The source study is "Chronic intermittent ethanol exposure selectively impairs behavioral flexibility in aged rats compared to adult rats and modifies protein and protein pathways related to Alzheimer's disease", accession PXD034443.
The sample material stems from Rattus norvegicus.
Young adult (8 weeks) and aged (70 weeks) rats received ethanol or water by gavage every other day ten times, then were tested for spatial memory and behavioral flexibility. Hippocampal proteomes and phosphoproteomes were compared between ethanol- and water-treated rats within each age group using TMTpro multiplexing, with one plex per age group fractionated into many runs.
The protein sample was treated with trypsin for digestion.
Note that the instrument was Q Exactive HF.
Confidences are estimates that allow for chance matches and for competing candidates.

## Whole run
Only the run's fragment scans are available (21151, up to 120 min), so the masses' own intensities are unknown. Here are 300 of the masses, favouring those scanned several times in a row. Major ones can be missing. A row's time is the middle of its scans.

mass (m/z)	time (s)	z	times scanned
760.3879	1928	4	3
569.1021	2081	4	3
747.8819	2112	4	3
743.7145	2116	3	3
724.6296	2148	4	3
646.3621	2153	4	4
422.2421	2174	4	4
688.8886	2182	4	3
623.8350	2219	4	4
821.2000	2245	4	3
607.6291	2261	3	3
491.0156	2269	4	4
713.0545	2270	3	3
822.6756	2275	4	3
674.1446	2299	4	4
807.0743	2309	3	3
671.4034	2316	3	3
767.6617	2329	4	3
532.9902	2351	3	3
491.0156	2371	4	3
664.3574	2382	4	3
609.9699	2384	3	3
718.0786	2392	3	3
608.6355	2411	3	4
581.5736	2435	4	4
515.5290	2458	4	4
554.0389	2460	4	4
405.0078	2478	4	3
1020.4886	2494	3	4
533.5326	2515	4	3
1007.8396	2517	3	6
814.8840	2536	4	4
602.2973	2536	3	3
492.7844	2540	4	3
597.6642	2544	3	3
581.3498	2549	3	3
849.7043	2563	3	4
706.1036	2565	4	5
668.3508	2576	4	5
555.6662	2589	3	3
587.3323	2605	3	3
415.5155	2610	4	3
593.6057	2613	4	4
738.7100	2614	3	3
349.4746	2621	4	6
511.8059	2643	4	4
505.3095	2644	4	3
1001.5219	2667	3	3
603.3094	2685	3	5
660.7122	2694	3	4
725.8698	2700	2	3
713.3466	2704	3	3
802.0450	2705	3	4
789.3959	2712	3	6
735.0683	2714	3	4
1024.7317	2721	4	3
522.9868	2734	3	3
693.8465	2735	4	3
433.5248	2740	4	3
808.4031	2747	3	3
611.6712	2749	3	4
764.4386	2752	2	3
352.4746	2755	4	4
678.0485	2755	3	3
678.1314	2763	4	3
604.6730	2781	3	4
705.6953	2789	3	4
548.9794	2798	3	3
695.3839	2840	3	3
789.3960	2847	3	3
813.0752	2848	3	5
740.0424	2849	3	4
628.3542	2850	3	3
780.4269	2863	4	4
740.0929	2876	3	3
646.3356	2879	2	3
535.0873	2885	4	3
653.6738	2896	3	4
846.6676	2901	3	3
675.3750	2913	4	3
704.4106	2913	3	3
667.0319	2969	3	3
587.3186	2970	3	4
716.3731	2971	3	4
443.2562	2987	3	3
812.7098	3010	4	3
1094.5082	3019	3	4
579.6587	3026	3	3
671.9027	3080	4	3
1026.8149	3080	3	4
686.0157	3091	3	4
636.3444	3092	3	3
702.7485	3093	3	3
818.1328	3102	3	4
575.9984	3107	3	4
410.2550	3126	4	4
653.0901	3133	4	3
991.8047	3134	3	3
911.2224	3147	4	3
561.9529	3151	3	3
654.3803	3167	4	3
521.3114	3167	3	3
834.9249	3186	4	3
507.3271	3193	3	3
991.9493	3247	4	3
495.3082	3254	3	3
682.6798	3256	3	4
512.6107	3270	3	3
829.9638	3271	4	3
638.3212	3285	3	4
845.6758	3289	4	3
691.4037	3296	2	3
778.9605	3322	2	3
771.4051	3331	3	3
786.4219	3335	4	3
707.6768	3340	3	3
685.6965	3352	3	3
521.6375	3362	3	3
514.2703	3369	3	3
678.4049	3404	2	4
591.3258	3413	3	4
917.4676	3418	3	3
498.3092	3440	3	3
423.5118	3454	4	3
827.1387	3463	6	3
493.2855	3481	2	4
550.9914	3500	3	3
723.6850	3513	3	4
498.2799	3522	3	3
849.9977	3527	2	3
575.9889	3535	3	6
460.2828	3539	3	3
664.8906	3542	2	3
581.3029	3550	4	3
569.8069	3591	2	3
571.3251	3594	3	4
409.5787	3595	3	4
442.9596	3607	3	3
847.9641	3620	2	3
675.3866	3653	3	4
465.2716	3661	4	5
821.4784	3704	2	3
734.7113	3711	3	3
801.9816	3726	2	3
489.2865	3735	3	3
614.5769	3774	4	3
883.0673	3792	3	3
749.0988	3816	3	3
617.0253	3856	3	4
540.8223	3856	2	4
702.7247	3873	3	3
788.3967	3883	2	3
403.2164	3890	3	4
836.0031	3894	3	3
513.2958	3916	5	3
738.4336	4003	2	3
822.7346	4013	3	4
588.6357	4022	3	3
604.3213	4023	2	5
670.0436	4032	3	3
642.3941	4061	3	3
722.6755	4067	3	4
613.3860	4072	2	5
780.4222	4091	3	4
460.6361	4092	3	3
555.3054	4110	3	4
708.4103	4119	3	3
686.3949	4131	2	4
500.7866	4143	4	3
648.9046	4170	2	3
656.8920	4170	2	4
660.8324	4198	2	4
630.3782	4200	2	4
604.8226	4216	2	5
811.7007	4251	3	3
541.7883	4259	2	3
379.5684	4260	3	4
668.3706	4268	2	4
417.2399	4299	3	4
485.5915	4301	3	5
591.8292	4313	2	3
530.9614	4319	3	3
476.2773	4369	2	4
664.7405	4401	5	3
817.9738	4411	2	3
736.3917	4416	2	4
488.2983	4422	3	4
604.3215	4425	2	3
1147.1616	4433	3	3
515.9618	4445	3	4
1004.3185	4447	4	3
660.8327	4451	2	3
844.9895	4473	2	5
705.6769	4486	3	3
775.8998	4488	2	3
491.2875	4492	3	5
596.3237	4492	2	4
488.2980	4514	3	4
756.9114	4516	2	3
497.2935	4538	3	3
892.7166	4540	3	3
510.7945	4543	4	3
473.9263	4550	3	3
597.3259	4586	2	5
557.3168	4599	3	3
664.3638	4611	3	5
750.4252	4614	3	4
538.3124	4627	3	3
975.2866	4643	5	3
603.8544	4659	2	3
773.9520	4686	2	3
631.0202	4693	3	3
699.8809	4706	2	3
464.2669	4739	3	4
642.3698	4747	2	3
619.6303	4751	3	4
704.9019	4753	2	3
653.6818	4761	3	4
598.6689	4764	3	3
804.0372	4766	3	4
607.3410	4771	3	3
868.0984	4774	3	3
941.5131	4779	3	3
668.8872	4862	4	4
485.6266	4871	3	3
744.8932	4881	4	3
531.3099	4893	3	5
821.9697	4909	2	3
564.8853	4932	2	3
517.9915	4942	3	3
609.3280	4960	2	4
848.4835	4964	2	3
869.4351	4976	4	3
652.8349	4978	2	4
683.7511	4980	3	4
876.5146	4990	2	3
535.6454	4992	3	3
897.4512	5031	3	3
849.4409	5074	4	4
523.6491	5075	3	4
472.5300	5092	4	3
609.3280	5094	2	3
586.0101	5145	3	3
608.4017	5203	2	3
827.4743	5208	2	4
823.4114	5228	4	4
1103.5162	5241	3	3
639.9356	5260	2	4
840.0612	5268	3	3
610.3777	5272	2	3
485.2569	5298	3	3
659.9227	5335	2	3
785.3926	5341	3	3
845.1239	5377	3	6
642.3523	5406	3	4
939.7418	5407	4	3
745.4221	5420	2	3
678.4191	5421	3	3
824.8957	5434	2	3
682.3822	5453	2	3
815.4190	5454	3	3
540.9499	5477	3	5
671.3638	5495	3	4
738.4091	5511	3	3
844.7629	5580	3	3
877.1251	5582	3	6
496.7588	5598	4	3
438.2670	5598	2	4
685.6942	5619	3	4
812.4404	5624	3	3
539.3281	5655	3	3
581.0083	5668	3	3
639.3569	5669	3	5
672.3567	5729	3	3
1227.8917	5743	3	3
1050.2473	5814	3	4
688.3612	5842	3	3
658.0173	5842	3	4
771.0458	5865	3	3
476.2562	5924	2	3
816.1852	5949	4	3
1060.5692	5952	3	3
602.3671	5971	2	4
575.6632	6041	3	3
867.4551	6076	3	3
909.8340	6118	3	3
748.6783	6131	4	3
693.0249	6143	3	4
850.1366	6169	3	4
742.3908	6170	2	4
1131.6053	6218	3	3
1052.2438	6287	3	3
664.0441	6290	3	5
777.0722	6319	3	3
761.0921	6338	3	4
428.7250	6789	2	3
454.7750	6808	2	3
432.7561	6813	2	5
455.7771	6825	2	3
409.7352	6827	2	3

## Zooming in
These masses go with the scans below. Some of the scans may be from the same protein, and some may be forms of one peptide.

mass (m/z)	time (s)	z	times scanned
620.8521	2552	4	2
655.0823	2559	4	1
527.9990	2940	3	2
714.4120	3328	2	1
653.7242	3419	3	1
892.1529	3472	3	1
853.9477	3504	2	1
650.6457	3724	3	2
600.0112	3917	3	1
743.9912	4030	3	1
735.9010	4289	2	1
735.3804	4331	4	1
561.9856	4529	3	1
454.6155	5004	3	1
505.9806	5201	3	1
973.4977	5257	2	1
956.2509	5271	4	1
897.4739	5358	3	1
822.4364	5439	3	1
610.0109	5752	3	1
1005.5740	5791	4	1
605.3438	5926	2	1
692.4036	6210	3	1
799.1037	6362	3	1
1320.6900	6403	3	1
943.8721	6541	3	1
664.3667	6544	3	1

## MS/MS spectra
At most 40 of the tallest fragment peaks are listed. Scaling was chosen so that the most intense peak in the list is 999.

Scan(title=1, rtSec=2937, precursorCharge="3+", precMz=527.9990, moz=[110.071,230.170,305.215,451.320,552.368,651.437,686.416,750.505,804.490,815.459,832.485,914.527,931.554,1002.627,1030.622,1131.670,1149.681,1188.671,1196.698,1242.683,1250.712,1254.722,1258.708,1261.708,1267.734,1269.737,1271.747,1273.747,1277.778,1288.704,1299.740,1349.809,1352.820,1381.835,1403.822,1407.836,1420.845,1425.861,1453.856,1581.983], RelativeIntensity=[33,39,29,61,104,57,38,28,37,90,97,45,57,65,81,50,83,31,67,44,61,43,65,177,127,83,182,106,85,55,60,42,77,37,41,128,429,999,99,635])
Matched peaks: 451.32: y1; 552.37: y2; 651.44: y3; 750.51: y4; 832.49: b4; 931.55: b5; 1030.62: b6; 1131.67: b7; 686.42: b3-NH3; 815.46: b4-NH3; 914.53: b5-NH3; 804.49: a4; 1002.63: a6; 1581.98: p; 305.22: intact tag
Sequence: [TMTpro]-LREEVVTK[TMTpro]
Estimated confidence: 99%
Source protein: IQ motif containing GTPase activating protein 2 (Iqgap2, A0A8I6AM38)

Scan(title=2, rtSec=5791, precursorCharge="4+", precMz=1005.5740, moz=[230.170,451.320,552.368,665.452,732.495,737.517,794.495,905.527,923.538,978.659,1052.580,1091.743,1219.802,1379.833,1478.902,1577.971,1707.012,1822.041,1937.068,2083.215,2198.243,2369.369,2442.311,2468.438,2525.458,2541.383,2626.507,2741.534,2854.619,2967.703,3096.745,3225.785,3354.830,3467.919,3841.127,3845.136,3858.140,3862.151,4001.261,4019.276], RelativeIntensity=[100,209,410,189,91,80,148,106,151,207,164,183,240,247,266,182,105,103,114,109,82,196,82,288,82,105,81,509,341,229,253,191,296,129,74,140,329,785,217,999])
Matched peaks: 451.32: y1; 552.37: y2; 665.45: y3; 794.50: y4; 923.54: y5; 1052.58: y6; 2083.22: y13; 2198.24: y14; 2442.31: y16; 2541.38: y17; 737.52: b1; 978.66: b3; 1091.74: b4; 1219.80: b5; 1379.83: b6; 1478.90: b7; 1577.97: b8; 1707.01: b9; 1822.04: b10; 1937.07: b11; 2369.37: b12; 2468.44: b13; 2525.46: b14; 2626.51: b15; 2741.53: b16; 2854.62: b17; 2967.70: b18; 3096.75: b19; 3225.79: b20; 3354.83: b21; 3467.92: b22; 905.53: y5-H2O; 4019.28: p
Sequence: [TMTpro]-K[TMTpro]LQIQC[Carbamidomethyl]VVEDDK[TMTpro]VGTDLLEEEITK[TMTpro]
Estimated confidence: 99%
Source protein: Pyrroline-5-carboxylate reductase 3 (Pycr3, A0A8I5Y6S6)

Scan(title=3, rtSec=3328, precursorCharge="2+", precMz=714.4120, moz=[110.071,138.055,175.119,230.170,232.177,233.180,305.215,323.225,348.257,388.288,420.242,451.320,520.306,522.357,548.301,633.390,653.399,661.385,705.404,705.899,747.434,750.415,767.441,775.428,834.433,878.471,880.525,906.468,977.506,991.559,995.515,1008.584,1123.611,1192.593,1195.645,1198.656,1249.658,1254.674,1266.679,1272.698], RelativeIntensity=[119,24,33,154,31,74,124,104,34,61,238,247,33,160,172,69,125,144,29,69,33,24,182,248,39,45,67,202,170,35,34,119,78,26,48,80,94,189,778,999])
Matched peaks: 451.32: y1; 522.36: y2; 653.40: y3; 767.44: y4; 880.53: y5; 1008.58: y6; 420.24: b1; 548.30: b2; 661.39: b3; 775.43: b4; 906.47: b5; 977.51: b6; 750.42: y4-NH3; 991.56: y6-NH3; 520.31: a2; 633.39: a3; 747.43: a4; 878.47: a5; 705.40: p-H2O^2; 705.90: p-NH3^2; 305.22: intact tag
Sequence: [TMTpro]-DQLNMAK[TMTpro]
Estimated confidence: 99%
Source protein: Phosphatidylinositol 4,5-bisphosphate 5-phosphatase A (Inpp5j, Q9JMC1)

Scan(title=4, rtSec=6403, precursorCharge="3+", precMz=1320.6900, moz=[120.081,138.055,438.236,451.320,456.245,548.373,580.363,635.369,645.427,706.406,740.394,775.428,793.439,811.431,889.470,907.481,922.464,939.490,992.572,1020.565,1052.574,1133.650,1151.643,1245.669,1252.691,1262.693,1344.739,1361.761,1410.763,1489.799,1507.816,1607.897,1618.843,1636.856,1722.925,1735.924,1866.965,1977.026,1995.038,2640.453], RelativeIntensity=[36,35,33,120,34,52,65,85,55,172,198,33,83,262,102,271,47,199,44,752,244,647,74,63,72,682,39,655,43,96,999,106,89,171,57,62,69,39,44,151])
Matched peaks: 451.32: y1; 580.36: y2; 740.39: y3; 811.43: y4; 939.49: y5; 1052.57: y6; 1151.64: y7; 1252.69: y8; 1410.76: y10; 1507.82: y11; 1636.86: y12; 1735.92: y13; 1866.97: y14; 635.37: b4; 706.41: b5; 793.44: b6; 907.48: b7; 1020.57: b8; 1133.65: b9; 1262.69: b10; 1361.76: b11; 1607.90: b13; 1722.93: b14; 1995.04: b17; 922.46: y5-NH3; 1489.80: y11-H2O; 1618.84: y12-H2O; 775.43: b6-H2O; 889.47: b7-H2O; 1245.67: b10-NH3; 1344.74: b11-NH3; 1977.03: b17-H2O; 992.57: a8; 456.25: PGTTV internal; 120.08: imm F
Sequence: [TMTpro]-TGTAASNLIEVFVDGQSVMVEPGTTVLQAC[Carbamidomethyl]EK[TMTpro]
Estimated confidence: 99%
Source protein: NADH-ubiquinone oxidoreductase 75 kDa subunit, mitochondrial (Ndufs1, Q66HF1)

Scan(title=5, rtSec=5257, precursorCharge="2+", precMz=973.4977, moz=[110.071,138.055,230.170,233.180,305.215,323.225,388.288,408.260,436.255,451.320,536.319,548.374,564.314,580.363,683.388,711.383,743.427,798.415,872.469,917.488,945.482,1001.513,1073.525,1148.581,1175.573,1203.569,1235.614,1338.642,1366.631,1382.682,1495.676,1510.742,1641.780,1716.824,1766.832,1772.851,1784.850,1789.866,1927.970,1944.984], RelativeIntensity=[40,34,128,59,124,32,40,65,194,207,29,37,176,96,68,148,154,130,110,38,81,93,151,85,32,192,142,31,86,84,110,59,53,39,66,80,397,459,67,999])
Matched peaks: 451.32: y1; 580.36: y2; 743.43: y3; 872.47: y4; 1001.51: y5; 1148.58: y6; 1235.61: y7; 1382.68: y8; 1510.74: y9; 436.26: b1; 564.31: b2; 711.38: b3; 798.42: b4; 945.48: b5; 1203.57: b7; 1366.63: b8; 1495.68: b9; 408.26: a1; 536.32: a2; 683.39: a3; 917.49: a5; 1175.57: a7; 1338.64: a8; 305.22: intact tag
Sequence: [TMTpro]-MQFSFEEYEK[TMTpro]
Estimated confidence: 99%
Source protein: IQ motif and Sec7 domain ArfGEF 2 (Iqsec2, A0A8I6GKX8)

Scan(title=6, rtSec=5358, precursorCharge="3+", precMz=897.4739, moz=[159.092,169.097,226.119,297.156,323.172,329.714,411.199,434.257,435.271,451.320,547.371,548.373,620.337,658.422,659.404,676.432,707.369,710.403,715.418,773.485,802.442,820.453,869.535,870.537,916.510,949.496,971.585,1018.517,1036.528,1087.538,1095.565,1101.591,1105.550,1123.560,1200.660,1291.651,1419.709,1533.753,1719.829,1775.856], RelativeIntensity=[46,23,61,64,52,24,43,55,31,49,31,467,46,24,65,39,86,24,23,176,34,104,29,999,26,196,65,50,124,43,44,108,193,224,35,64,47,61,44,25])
Matched peaks: 451.32: y1; 548.37: y2; 676.43: y3; 773.49: y4; 870.54: y5; 971.59: y6; 434.26: b1; 620.34: b2; 707.37: b3; 820.45: b4; 949.50: b5; 1036.53: b6; 1123.56: b7; 1291.65: b9; 1419.71: b10; 1533.75: b11; 1719.83: b12; 658.42: y3-H2O; 659.40: y3-NH3; 802.44: b4-H2O; 1018.52: b6-H2O; 1105.55: b7-H2O; 1095.57: a7; 169.10: PA internal; 226.12: PQ internal; 297.16: PAQ internal; 323.17: PPQ internal; 411.20: PAQN internal; 159.09: imm W
Sequence: [TMTpro]-EWSLESSPAQNWTPPQPK[TMTpro]
Estimated confidence: 99%
Source protein: ADP-ribosylation factor GTPase-activating protein 1 (Arfgap1, Q62848)

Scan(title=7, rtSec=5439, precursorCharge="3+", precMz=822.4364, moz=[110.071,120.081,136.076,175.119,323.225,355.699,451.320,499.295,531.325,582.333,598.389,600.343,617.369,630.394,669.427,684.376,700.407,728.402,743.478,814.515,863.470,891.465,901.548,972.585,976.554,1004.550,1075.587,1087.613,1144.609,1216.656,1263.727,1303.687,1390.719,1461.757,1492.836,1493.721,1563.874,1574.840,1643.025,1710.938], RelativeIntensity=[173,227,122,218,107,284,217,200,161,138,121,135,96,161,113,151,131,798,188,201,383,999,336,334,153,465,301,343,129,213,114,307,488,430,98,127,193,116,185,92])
Matched peaks: 175.12: y1; 531.33: y5; 630.39: y6; 743.48: y7; 814.52: y8; 901.55: y9; 972.59: y10; 1087.61: y11; 1216.66: y12; 1303.69: y13; 1390.72: y14; 1461.76: y15; 1574.84: y16; 499.30: b2; 600.34: b3; 728.40: b4; 891.47: b5; 1004.55: b6; 1075.59: b7; 1493.72: b11; 582.33: b3-H2O; 355.70: b4-H2O^2; 1144.61: b8-H2O; 700.41: a4; 863.47: a5; 976.55: a6; 110.07: imm H; 136.08: imm Y
Sequence: [TMTpro]-GHTQYLASSEDASALVAALTR
Estimated confidence: 99%
Source protein: Huntingtin interacting protein 1 related (Hip1r, F1LML7)

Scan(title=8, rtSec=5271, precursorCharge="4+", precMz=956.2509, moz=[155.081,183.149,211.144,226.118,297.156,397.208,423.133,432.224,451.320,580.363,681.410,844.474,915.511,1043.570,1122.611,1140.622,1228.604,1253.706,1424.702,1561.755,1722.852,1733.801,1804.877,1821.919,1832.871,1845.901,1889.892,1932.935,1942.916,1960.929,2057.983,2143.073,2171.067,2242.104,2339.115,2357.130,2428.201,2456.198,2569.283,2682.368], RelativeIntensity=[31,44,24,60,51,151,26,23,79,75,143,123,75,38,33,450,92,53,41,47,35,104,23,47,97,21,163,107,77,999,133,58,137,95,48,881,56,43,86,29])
Matched peaks: 451.32: y1; 580.36: y2; 681.41: y3; 844.47: y4; 915.51: y5; 1043.57: y7; 1140.62: y8; 1253.71: y9; 1424.70: b9; 1561.76: b10; 1733.80: b12; 1832.87: b13; 1889.89: b14; 1960.93: b15; 2057.98: b16; 2171.07: b17; 2242.10: b18; 2357.13: b19; 2456.20: b20; 1228.60: b20^2; 2569.28: b21; 2682.37: b22; 1122.61: y8-H2O; 1942.92: b15-H2O; 2339.12: b19-H2O; 1804.88: a13; 1932.94: a15; 2143.07: a17; 2428.20: a20; 155.08: PG internal; 183.15: PI-CO internal; 211.14: PI internal; 226.12: GAP internal; 297.16: PGAA internal; 397.21: PIAD internal
Sequence: [TMTpro]-DC[Carbamidomethyl]FIVYQGHHGDVGAPIADVILPGAAYTEK[TMTpro]
Estimated confidence: 99%
Source protein: NADH-ubiquinone oxidoreductase 75 kDa subunit, mitochondrial (Ndufs1, Q66HF1)

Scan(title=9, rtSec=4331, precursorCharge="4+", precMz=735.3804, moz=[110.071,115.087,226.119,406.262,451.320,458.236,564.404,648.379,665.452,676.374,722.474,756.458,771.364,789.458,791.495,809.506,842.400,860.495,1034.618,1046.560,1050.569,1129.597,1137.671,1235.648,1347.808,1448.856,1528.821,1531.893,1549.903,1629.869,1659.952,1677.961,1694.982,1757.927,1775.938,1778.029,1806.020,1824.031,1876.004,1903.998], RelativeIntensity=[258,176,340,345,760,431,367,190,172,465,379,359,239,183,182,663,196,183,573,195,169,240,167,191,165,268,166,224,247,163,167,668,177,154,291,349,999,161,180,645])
Matched peaks: 458.24: y4; 771.36: y7; 842.40: y8; 676.37: b3; 789.46: b4; 860.50: b5; 1046.56: b7; 1129.60: b8-H2O; 648.38: a3; 110.07: imm H
Sequence: [TMTpro]-FSHLAADTIVNGGATSHLAPTDPADR
Estimated confidence: 90%
Source protein: Huntingtin interacting protein 1 related (Hip1r, F1LML7)

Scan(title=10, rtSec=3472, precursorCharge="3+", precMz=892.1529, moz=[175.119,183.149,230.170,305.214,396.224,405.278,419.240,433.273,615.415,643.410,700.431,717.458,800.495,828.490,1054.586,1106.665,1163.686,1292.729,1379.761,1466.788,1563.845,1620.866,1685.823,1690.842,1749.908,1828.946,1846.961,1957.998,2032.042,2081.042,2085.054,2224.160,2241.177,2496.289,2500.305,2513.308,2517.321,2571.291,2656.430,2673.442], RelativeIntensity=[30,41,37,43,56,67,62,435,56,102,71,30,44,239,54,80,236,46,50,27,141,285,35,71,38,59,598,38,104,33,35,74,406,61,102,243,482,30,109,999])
Matched peaks: 175.12: y1; 419.24: y3; 1106.67: y7; 1163.69: y8; 1292.73: y9; 1379.76: y10; 1466.79: y11; 1563.85: y12; 1620.87: y13; 1749.91: y14; 1846.96: y15; 2032.04: y17; 433.27: b1; 643.41: b3; 700.43: b4; 828.49: b5; 1054.59: b7; 1828.95: y15-H2O; 1958.00: y16-NH3; 2224.16: y19-H2O; 405.28: a1; 615.42: a3; 800.50: a5; 396.22: PIGQ internal; 305.21: intact tag
Sequence: [TMTpro]-QPIGQPEGPSSEGPGTK[TMTpro]PFR
Estimated confidence: 99%
Source protein: Similar to RalBP1 associated Eps domain containing protein 2 (RalBP1-interacting protein 2) (Predicted) (Reps2, A6K2P2)

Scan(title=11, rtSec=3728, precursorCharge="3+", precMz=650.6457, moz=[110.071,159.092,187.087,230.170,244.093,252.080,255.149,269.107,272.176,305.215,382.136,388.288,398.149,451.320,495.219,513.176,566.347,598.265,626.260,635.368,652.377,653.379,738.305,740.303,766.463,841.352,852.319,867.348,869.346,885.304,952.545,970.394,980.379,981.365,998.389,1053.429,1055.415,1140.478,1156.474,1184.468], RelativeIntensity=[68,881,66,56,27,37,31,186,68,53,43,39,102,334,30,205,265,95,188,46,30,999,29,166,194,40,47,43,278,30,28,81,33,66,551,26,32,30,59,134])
Matched peaks: 451.32: y1; 566.35: y2; 653.38: y3; 766.46: y4; 952.55: y5; 269.11: b2; 398.15: b3; 513.18: b4; 626.26: b5; 740.30: b6; 869.35: b7; 998.39: b8; 1184.47: b9; 635.37: y3-H2O; 852.32: b7-NH3; 980.38: b8-H2O; 981.37: b8-NH3; 598.27: a5; 841.35: a7; 970.39: a8; 1156.47: a9; 244.09: NE internal; 382.14: HED internal; 495.22: HEDI internal; 110.07: imm H; 159.09: imm W; 305.22: intact tag
Sequence: MHEDINEEWISDK[TMTpro]
Estimated confidence: 99%
Source protein: NADH-ubiquinone oxidoreductase 75 kDa subunit, mitochondrial (Ndufs1, Q66HF1)

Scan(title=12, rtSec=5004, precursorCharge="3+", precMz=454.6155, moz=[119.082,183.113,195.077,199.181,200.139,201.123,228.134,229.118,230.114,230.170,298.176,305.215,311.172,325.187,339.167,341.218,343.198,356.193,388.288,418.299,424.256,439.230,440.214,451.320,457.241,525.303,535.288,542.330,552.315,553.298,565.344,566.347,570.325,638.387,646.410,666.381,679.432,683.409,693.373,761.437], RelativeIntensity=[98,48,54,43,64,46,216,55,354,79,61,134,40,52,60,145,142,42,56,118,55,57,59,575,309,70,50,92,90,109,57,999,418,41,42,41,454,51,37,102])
Matched peaks: 451.32: y1; 566.35: y2; 679.43: y3; 230.11: b2; 343.20: b3; 457.24: b4; 570.33: b5; 683.41: b6; 325.19: b3-H2O; 439.23: b4-H2O; 440.21: b4-NH3; 552.32: b5-H2O; 553.30: b5-NH3; 666.38: b6-NH3; 542.33: a5; 200.14: LN-CO internal; 201.12: LD-CO internal; 228.13: LN internal; 229.12: LD internal; 341.22: LNL internal; 356.19: QLN internal; 305.22: intact tag
Sequence: TQLNLLLDK[TMTpro]
Estimated confidence: 99%
Source protein: Unconventional myosin-VI (Myo6, A0A8I6ACM8)

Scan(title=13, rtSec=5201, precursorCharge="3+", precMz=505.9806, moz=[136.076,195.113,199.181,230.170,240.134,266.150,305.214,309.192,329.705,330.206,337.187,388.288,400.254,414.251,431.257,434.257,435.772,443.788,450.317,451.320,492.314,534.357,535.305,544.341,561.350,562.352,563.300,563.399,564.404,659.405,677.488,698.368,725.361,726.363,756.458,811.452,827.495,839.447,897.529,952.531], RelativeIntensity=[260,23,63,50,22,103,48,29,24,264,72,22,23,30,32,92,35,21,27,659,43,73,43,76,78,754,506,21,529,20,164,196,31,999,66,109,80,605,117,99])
Matched peaks: 451.32: y1; 564.40: y2; 677.49: y3; 434.26: b1; 563.30: b2; 726.36: b3; 839.45: b4; 952.53: b5; 535.31: a2; 698.37: a3; 811.45: a4; 136.08: imm Y; 305.21: intact tag
Sequence: [TMTpro]-EEYLLLK[TMTpro]
Estimated confidence: 99%
Source protein: IQ motif containing GTPase activating protein 2 (Iqgap2, A0A8I6AM38)

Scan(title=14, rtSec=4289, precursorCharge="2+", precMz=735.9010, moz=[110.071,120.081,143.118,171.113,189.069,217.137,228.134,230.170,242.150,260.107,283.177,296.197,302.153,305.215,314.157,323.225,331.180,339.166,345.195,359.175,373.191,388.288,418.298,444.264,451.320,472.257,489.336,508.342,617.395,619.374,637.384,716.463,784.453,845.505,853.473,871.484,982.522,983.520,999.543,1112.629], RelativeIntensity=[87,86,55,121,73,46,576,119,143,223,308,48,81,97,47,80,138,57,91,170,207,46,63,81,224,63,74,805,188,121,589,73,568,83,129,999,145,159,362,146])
Matched peaks: 451.32: y1; 508.34: y2; 637.38: y3; 784.45: y4; 871.48: y5; 999.54: y6; 1112.63: y7; 171.11: b2; 228.13: b3; 359.18: b4; 472.26: b5; 619.37: y3-H2O; 853.47: y5-H2O; 982.52: y6-NH3; 143.12: a2; 331.18: a4; 444.26: a5; 189.07: GM internal; 242.15: LQ internal; 260.11: AGM internal; 302.15: GML internal; 373.19: MLQ internal; 120.08: imm F; 305.22: intact tag; 983.52: y6-NH3 iso1
Sequence: VAGMLQSFEGK[TMTpro]
Estimated confidence: 99%
Source protein: NADH-ubiquinone oxidoreductase 75 kDa subunit, mitochondrial (Ndufs1, Q66HF1)

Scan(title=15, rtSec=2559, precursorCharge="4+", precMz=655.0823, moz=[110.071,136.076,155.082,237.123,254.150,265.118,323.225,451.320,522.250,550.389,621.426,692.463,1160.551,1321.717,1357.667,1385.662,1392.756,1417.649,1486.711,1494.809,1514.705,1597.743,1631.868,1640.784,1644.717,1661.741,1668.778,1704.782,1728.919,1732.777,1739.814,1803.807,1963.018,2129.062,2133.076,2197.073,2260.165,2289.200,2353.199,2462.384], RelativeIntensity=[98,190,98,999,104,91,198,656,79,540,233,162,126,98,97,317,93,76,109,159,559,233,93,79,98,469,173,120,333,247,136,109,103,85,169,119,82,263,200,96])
Matched peaks: 451.32: y1; 550.39: y2; 621.43: y3; 692.46: y4; 254.15: PGV internal; 110.07: imm H; 136.08: imm Y
Sequence: [TMTpro]-TYPGVM[Oxidation]HSSC[Carbamidomethyl]PQEMAAVK[TMTpro]
Estimated confidence: 30%
Also possible: [TMTpro]-TYPGVMHSSC[Carbamidomethyl]PQEM[Oxidation]AAVK[TMTpro] - 25%
The fragments leave the site open.
Source protein: Acyl-protein thioesterase 2 (Lypla2, Q9QYL8), if the peptide is right

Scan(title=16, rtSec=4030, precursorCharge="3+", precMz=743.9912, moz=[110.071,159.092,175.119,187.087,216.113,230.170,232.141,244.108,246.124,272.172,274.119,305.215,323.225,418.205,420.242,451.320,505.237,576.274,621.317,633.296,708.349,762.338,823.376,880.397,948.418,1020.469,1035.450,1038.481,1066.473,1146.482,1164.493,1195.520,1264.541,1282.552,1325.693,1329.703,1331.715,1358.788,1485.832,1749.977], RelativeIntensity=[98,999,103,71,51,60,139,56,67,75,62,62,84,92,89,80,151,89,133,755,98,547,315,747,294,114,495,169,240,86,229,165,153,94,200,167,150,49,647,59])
Matched peaks: 175.12: y1; 232.14: y2; 418.21: y4; 505.24: y5; 576.27: y6; 633.30: y7; 762.34: y8; 948.42: y9; 1035.45: y10; 1164.49: y11; 420.24: b1; 621.32: b3; 708.35: b4; 823.38: b5; 880.40: b6; 1066.47: b7; 1195.52: b8; 1282.55: b9; 1146.48: y11-H2O; 1264.54: b9-H2O; 1038.48: a7; 216.11: GW-CO internal; 244.11: GW internal; 246.12: SW-CO internal; 274.12: SW internal; 159.09: imm W; 305.22: intact tag
Sequence: [TMTpro]-N[Deamidated]SNSDGWESWEGASGEGR
Estimated confidence: 95%
Source protein: ADP-ribosylation factor GTPase-activating protein 1 (Arfgap1, Q62848)

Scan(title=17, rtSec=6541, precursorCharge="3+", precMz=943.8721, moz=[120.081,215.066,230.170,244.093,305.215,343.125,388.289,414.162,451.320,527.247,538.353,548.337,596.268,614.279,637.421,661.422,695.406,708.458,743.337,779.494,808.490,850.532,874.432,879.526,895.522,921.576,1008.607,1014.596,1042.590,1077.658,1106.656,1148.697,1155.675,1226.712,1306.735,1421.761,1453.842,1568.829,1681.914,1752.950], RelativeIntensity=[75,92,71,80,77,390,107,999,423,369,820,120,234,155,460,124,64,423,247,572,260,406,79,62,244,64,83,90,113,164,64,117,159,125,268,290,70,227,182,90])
Matched peaks: 451.32: y1; 538.35: y2; 637.42: y3; 708.46: y4; 779.49: y5; 850.53: y6; 1077.66: y9; 1148.70: y10; 215.07: b2; 343.13: b3; 414.16: b4; 527.25: b5; 614.28: b6; 874.43: b8; 1306.74: b9; 1421.76: b10; 1568.83: b11; 1681.91: b12; 1752.95: b13; 596.27: b6-H2O; 743.34: b7-H2O; 244.09: DQ internal; 548.34: K[TMTpro]D internal; 661.42: LK[TMTpro]D internal; 695.41: K[TMTpro]DF internal; 808.49: FLK[TMTpro]D internal; 120.08: imm F; 305.22: intact tag
Sequence: [Acetyl]-GDQALSFLK[TMTpro]DFLAGGIAAAVSK[TMTpro]
Estimated confidence: 99%
Source protein: ADP/ATP translocase 1 (Slc25a4, Q05962)

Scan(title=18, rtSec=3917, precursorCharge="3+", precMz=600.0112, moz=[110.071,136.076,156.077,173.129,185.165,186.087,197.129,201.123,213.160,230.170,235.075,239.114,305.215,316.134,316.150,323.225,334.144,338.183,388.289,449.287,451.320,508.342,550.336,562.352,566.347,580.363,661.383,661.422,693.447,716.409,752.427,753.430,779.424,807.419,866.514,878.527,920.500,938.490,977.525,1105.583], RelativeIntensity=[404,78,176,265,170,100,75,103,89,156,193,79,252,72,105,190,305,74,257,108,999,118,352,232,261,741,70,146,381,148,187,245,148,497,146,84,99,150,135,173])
Matched peaks: 451.32: y1; 580.36: y2; 693.45: y3; 878.53: y5; 213.16: b2; 449.29: b4; 550.34: b5; 807.42: b7; 920.50: b8; 977.53: b9; 1105.58: b10; 562.35: y2-H2O; 185.17: a2; 779.42: a7; 186.09: GQ internal; 239.11: HT internal; 338.18: VHT internal; 110.07: imm H; 305.22: intact tag
Sequence: IVVHTPC[Carbamidomethyl]IGQLEK[TMTpro]
Estimated confidence: 99%
Source protein: Diacylglycerol kinase zeta (Dgkz, O08560)

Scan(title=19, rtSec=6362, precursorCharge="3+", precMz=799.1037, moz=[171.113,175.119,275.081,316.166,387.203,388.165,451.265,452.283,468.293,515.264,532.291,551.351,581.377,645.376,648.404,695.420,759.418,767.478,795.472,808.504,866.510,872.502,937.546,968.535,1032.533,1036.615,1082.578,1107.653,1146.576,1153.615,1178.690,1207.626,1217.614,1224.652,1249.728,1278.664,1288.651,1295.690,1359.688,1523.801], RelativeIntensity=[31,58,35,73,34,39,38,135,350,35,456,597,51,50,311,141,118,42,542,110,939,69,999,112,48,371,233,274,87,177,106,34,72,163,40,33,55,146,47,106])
Matched peaks: 175.12: y1; 532.29: y4; 645.38: y5; 759.42: y6; 872.50: y7; 1032.53: y8; 1146.58: y9; 1217.61: y10; 1288.65: y11; 1359.69: y12; 452.28: b1; 551.35: b2; 648.40: b3; 795.47: b4; 866.51: b5; 937.55: b6; 1036.62: b7; 1107.65: b8; 1178.69: b9; 1249.73: b10; 1523.80: b12; 468.29: y4-CH4SO; 515.26: y4-NH3; 581.38: y5-CH4SO; 695.42: y6-CH4SO; 808.50: y7-CH4SO; 968.54: y8-CH4SO; 1082.58: y9-CH4SO; 1153.62: y10-CH4SO; 1224.65: y11-CH4SO; 1295.69: y12-CH4SO; 767.48: a4; 171.11: AV internal; 275.08: NC[Carbamidomethyl] internal; 316.17: PFA internal; 387.20: PFAA internal; 388.17: NC[Carbamidomethyl]I internal
Sequence: [TMTpro]-FVPFAAVAAANC[Carbamidomethyl]INIPLM[Oxidation]R
Estimated confidence: 99%
Source protein: Sideroflexin-1 (Sfxn1, Q63965) (or a close relative)

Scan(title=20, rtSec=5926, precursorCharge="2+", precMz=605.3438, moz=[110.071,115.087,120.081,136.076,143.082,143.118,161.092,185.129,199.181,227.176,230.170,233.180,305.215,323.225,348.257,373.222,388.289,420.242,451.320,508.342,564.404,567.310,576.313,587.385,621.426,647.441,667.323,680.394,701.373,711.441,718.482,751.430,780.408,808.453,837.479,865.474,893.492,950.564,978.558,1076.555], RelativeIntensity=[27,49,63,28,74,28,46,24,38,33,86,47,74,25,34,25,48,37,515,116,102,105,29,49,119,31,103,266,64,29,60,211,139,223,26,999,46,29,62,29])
Matched peaks: 161.09: y2; 420.24: b1; 567.31: b2; 680.39: b3; 751.43: b4; 808.45: b5; 865.47: b6; 978.56: b7; 143.08: y2-H2O; 837.48: a6; 950.56: a7; 185.13: LA internal; 120.08: imm F; 305.22: intact tag
Sequence: [TMTpro]-DFLAGGIAAA
Estimated confidence: 99%
Source protein: ADP/ATP translocase 1 (Slc25a4, Q05962)

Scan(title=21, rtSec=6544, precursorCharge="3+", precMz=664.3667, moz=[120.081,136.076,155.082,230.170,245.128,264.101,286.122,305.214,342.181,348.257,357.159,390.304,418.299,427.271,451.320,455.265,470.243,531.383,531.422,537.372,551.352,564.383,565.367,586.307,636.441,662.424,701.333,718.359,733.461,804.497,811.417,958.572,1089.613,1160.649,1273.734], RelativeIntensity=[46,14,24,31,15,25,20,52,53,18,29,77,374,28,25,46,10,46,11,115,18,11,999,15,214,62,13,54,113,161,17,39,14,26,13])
Matched peaks: 264.10: y2; 718.36: y6; 418.30: b1; 531.38: b2; 662.42: b3; 733.46: b4; 804.50: b5; 958.57: b7; 1089.61: b8; 1160.65: b9; 1273.73: b10; 701.33: y6-NH3; 390.30: a1; 286.12: PGM internal; 342.18: PPF internal; 357.16: APGM internal; 455.27: IPPF internal; 470.24: PGMAI internal; 586.31: PPFIM internal; 120.08: imm F; 305.21: intact tag
Sequence: [TMTpro]-ILMAAPGMAIPPFIMN
Estimated confidence: 99%
Source protein: Sideroflexin-1 (Sfxn1, Q63965)

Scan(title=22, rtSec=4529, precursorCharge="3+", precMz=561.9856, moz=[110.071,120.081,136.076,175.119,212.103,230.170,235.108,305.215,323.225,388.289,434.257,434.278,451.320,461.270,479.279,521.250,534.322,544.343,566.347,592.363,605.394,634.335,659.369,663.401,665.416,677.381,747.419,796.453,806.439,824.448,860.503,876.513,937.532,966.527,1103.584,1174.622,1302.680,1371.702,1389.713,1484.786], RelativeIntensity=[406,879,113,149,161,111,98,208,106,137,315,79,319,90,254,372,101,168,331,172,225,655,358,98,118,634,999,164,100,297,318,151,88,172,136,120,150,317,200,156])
Matched peaks: 175.12: y1; 521.25: y4; 634.34: y5; 747.42: y6; 860.50: y7; 677.38: b3; 824.45: b4; 937.53: b5; 544.34: b2-H2O; 659.37: b3-H2O; 806.44: b4-H2O; 796.45: a4; 120.08: imm F; 305.22: intact tag
Sequence: EK[TMTpro]DFIILSC[Carbamidomethyl]VR
Estimated confidence: 99%
Source protein: Regulator of nonsense transcripts 1 (Upf1, A0A0U1RS25)

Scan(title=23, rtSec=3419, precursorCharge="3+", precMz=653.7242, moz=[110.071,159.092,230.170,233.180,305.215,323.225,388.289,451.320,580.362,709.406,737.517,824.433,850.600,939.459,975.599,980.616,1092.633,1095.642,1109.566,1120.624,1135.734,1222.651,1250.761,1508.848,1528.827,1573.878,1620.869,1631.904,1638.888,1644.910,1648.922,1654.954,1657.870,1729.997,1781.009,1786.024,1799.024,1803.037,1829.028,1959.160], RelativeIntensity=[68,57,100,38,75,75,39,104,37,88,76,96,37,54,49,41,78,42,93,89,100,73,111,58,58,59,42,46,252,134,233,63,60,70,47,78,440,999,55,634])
Matched peaks: 451.32: y1; 580.36: y2; 709.41: y3; 824.43: y4; 939.46: y5; 1109.57: y7; 1222.65: y8; 737.52: b1; 850.60: b2; 1135.73: b5; 1250.76: b6; 1508.85: b8; 1959.16: p; 305.22: intact tag
Sequence: [TMTpro]-K[TMTpro]IGLDDEEK[TMTpro]
Estimated confidence: 99%
Source protein: Unconventional myosin-VI (Myo6, A0A8I6ACM8)

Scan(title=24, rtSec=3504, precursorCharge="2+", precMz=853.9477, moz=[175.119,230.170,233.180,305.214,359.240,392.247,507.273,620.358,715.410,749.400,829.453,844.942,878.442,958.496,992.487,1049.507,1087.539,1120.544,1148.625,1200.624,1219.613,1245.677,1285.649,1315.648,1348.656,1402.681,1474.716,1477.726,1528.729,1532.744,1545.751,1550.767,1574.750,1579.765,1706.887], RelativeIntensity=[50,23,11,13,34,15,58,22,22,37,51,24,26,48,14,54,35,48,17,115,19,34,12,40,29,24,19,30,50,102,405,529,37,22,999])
Matched peaks: 175.12: y1; 359.24: y3; 715.41: y7; 829.45: y8; 958.50: y9; 1087.54: y10; 1200.62: y11; 1315.65: y12; 392.25: b1; 507.27: b2; 620.36: b3; 749.40: b4; 878.44: b5; 992.49: b6; 1049.51: b7; 1120.54: b8; 1219.61: b9; 1348.66: b10; 844.94: p-H2O^2; 1706.89: p; 305.21: intact tag
Sequence: [TMTpro]-SDIEENGAVEIAR
Estimated confidence: 99%
Source protein: cAMP-dependent protein kinase type II-beta regulatory subunit (Prkar2b, P12369)

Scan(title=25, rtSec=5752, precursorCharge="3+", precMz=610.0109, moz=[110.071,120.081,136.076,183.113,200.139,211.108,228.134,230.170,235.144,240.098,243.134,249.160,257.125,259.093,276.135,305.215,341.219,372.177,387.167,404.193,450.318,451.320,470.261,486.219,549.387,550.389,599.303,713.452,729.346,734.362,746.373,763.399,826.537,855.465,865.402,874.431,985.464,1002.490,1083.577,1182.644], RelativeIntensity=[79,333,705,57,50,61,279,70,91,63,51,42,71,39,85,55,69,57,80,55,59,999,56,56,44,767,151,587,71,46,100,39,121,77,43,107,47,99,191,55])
Matched peaks: 451.32: y1; 550.39: y2; 713.45: y3; 826.54: y4; 228.13: b2; 341.22: b3; 470.26: b4; 599.30: b5; 746.37: b6; 874.43: b7; 1002.49: b8; 211.11: b2-NH3; 729.35: b6-NH3; 985.46: b8-NH3; 200.14: a2; 243.13: LE internal; 257.13: QQ internal; 259.09: EE internal; 276.14: FQ internal; 372.18: LEE internal; 404.19: FQQ internal; 486.22: NLEE internal; 120.08: imm F; 136.08: imm Y; 305.22: intact tag
Sequence: LNLEEFQQLYVK[TMTpro]
Estimated confidence: 99%
Source protein: Visinin-like protein 1 (Vsnl1, P62762)

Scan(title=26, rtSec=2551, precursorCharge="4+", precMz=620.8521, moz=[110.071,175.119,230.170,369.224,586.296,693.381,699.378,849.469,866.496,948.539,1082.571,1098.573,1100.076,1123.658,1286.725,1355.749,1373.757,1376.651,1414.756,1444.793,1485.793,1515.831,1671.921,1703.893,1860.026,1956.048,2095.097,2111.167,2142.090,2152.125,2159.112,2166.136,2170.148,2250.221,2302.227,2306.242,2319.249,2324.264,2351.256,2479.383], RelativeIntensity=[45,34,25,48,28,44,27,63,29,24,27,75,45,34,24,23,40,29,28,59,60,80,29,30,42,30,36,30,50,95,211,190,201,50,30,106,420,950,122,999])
Matched peaks: 175.12: y1; 369.22: y3; 866.50: y8; 1414.76: y14; 1485.79: y15; 1123.66: b5; 1286.73: b6; 1373.76: b7; 1444.79: b8; 1515.83: b9; 1671.92: b11; 693.38: y6-NH3; 849.47: y8-NH3; 948.54: y9-NH3; 1355.75: b7-H2O
Sequence: [TMTpro]-EK[TMTpro]EAGYSAAVGVGQRPPR
Estimated confidence: 99%
Source protein: IQ motif and Sec7 domain ArfGEF 2 (Iqsec2, A0A8I6GKX8)

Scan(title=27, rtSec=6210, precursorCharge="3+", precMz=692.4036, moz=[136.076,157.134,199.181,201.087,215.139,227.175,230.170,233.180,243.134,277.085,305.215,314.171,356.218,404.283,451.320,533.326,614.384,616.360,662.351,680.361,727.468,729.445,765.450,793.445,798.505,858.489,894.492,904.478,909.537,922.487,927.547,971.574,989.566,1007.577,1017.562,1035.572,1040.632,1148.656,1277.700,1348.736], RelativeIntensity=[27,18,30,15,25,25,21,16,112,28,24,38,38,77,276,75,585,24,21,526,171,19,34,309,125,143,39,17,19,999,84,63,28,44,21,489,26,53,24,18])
Matched peaks: 451.32: y1; 614.38: y2; 727.47: y3; 798.51: y4; 927.55: y5; 1040.63: y6; 404.28: b1; 533.33: b2; 680.36: b3; 793.45: b4; 922.49: b5; 1035.57: b6; 1148.66: b7; 1277.70: b8; 1348.74: b9; 909.54: y5-H2O; 616.36: b3-CH4SO; 662.35: b3-H2O; 729.45: b4-CH4SO; 858.49: b5-CH4SO; 904.48: b5-H2O; 971.57: b6-CH4SO; 1017.56: b6-H2O; 765.45: a4; 894.49: a5; 1007.58: a6; 199.18: II-CO internal; 201.09: EA internal; 215.14: LE-CO internal; 227.18: II internal; 243.13: LE internal; 277.09: EM[Oxidation] internal; 314.17: IEA internal; 356.22: LEI internal; 136.08: imm Y; 305.22: intact tag
Sequence: [TMTpro]-VEM[Oxidation]LEIIEAIYK[TMTpro]
Estimated confidence: 99%
Source protein: Visinin-like protein 1 (Vsnl1, P62762)

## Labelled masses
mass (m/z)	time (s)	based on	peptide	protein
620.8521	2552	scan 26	[TMTpro]-EK[TMTpro]EAGYSAAVGVGQRPPR	Iqsec2
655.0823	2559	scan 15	[TMTpro]-TYPGVM[Oxidation]HSSC[Carbamidomethyl]PQEMAAVK[TMTpro] (only a guess)	Lypla2, if the peptide is right
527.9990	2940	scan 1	[TMTpro]-LREEVVTK[TMTpro]	Iqgap2
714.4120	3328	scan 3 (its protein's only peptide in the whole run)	[TMTpro]-DQLNMAK[TMTpro]	Inpp5j (rests on one peptide)
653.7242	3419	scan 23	[TMTpro]-K[TMTpro]IGLDDEEK[TMTpro]	Myo6
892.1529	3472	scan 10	[TMTpro]-QPIGQPEGPSSEGPGTK[TMTpro]PFR	Reps2
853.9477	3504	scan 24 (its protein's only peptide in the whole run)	[TMTpro]-SDIEENGAVEIAR	Prkar2b (rests on one peptide)
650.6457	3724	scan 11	MHEDINEEWISDK[TMTpro]	Ndufs1
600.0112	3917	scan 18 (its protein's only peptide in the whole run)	IVVHTPC[Carbamidomethyl]IGQLEK[TMTpro]	Dgkz (rests on one peptide)
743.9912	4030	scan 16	[TMTpro]-N[Deamidated]SNSDGWESWEGASGEGR	Arfgap1
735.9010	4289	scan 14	VAGMLQSFEGK[TMTpro]	Ndufs1
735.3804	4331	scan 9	[TMTpro]-FSHLAADTIVNGGATSHLAPTDPADR	Hip1r
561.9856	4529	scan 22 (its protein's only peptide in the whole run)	EK[TMTpro]DFIILSC[Carbamidomethyl]VR	Upf1 (rests on one peptide)
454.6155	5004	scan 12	TQLNLLLDK[TMTpro]	Myo6
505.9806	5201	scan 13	[TMTpro]-EEYLLLK[TMTpro]	Iqgap2
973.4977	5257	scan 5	[TMTpro]-MQFSFEEYEK[TMTpro]	Iqsec2
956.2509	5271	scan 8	[TMTpro]-DC[Carbamidomethyl]FIVYQGHHGDVGAPIADVILPGAAYTEK[TMTpro]	Ndufs1
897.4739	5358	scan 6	[TMTpro]-EWSLESSPAQNWTPPQPK[TMTpro]	Arfgap1
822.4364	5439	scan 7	[TMTpro]-GHTQYLASSEDASALVAALTR	Hip1r
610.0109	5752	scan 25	LNLEEFQQLYVK[TMTpro]	Vsnl1
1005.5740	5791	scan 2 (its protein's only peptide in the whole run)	[TMTpro]-K[TMTpro]LQIQC[Carbamidomethyl]VVEDDK[TMTpro]VGTDLLEEEITK[TMTpro]	Pycr3 (rests on one peptide)
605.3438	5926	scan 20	[TMTpro]-DFLAGGIAAA	Slc25a4
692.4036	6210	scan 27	[TMTpro]-VEM[Oxidation]LEIIEAIYK[TMTpro]	Vsnl1
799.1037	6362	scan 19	[TMTpro]-FVPFAAVAAANC[Carbamidomethyl]INIPLM[Oxidation]R	Sfxn1 (or a close relative)
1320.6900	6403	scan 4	[TMTpro]-TGTAASNLIEVFVDGQSVMVEPGTTVLQAC[Carbamidomethyl]EK[TMTpro]	Ndufs1
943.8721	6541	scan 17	[Acetyl]-GDQALSFLK[TMTpro]DFLAGGIAAAVSK[TMTpro]	Slc25a4
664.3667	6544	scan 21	[TMTpro]-ILMAAPGMAIPPFIMN	Sfxn1

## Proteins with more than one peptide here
- Scans 1 and 13: 2 peptides of IQ motif containing GTPase activating protein 2 (Iqgap2, A0A8I6AM38). These scans cover residues 807-814 and 931-937 of its 1575 residues.
- Scans 4, 8, 11 and 14: 4 peptides of NADH-ubiquinone oxidoreductase 75 kDa subunit, mitochondrial (Ndufs1, Q66HF1). These scans cover residues 24-55, 277-289, 326-336 and 563-592 of its 727 residues.
- Scans 5 and 26: 2 peptides of IQ motif and Sec7 domain ArfGEF 2 (Iqsec2, A0A8I6GKX8). These scans cover residues 183-200 and 390-399 of its 1488 residues.
- Scans 6 and 16: 2 peptides of ADP-ribosylation factor GTPase-activating protein 1 (Arfgap1, Q62848). These scans cover residues 123-140 and 376-393 of its 415 residues.
- Scans 7 and 9: 2 peptides of Huntingtin interacting protein 1 related (Hip1r, F1LML7). These scans cover residues 675-721 of its 1073 residues.
- Scans 12 and 23: 2 peptides of Unconventional myosin-VI (Myo6, A0A8I6ACM8). These scans cover residues 326-334 and 649-657 of its 1294 residues.
- Scans 17 and 20: 2 peptides of ADP/ATP translocase 1 (Slc25a4, Q05962). These scans cover residues 2-23 of its 298 residues.
- Scans 19 and 21: 2 peptides of Sideroflexin-1 (Sfxn1, Q63965). These scans cover residues 179-197 and 234-249 of its 322 residues. 1 of the peptides could also come from a close relative.
- Scans 25 and 27: 2 peptides of Visinin-like protein 1 (Vsnl1, P62762). These scans cover residues 43-54 and 119-130 of its 191 residues.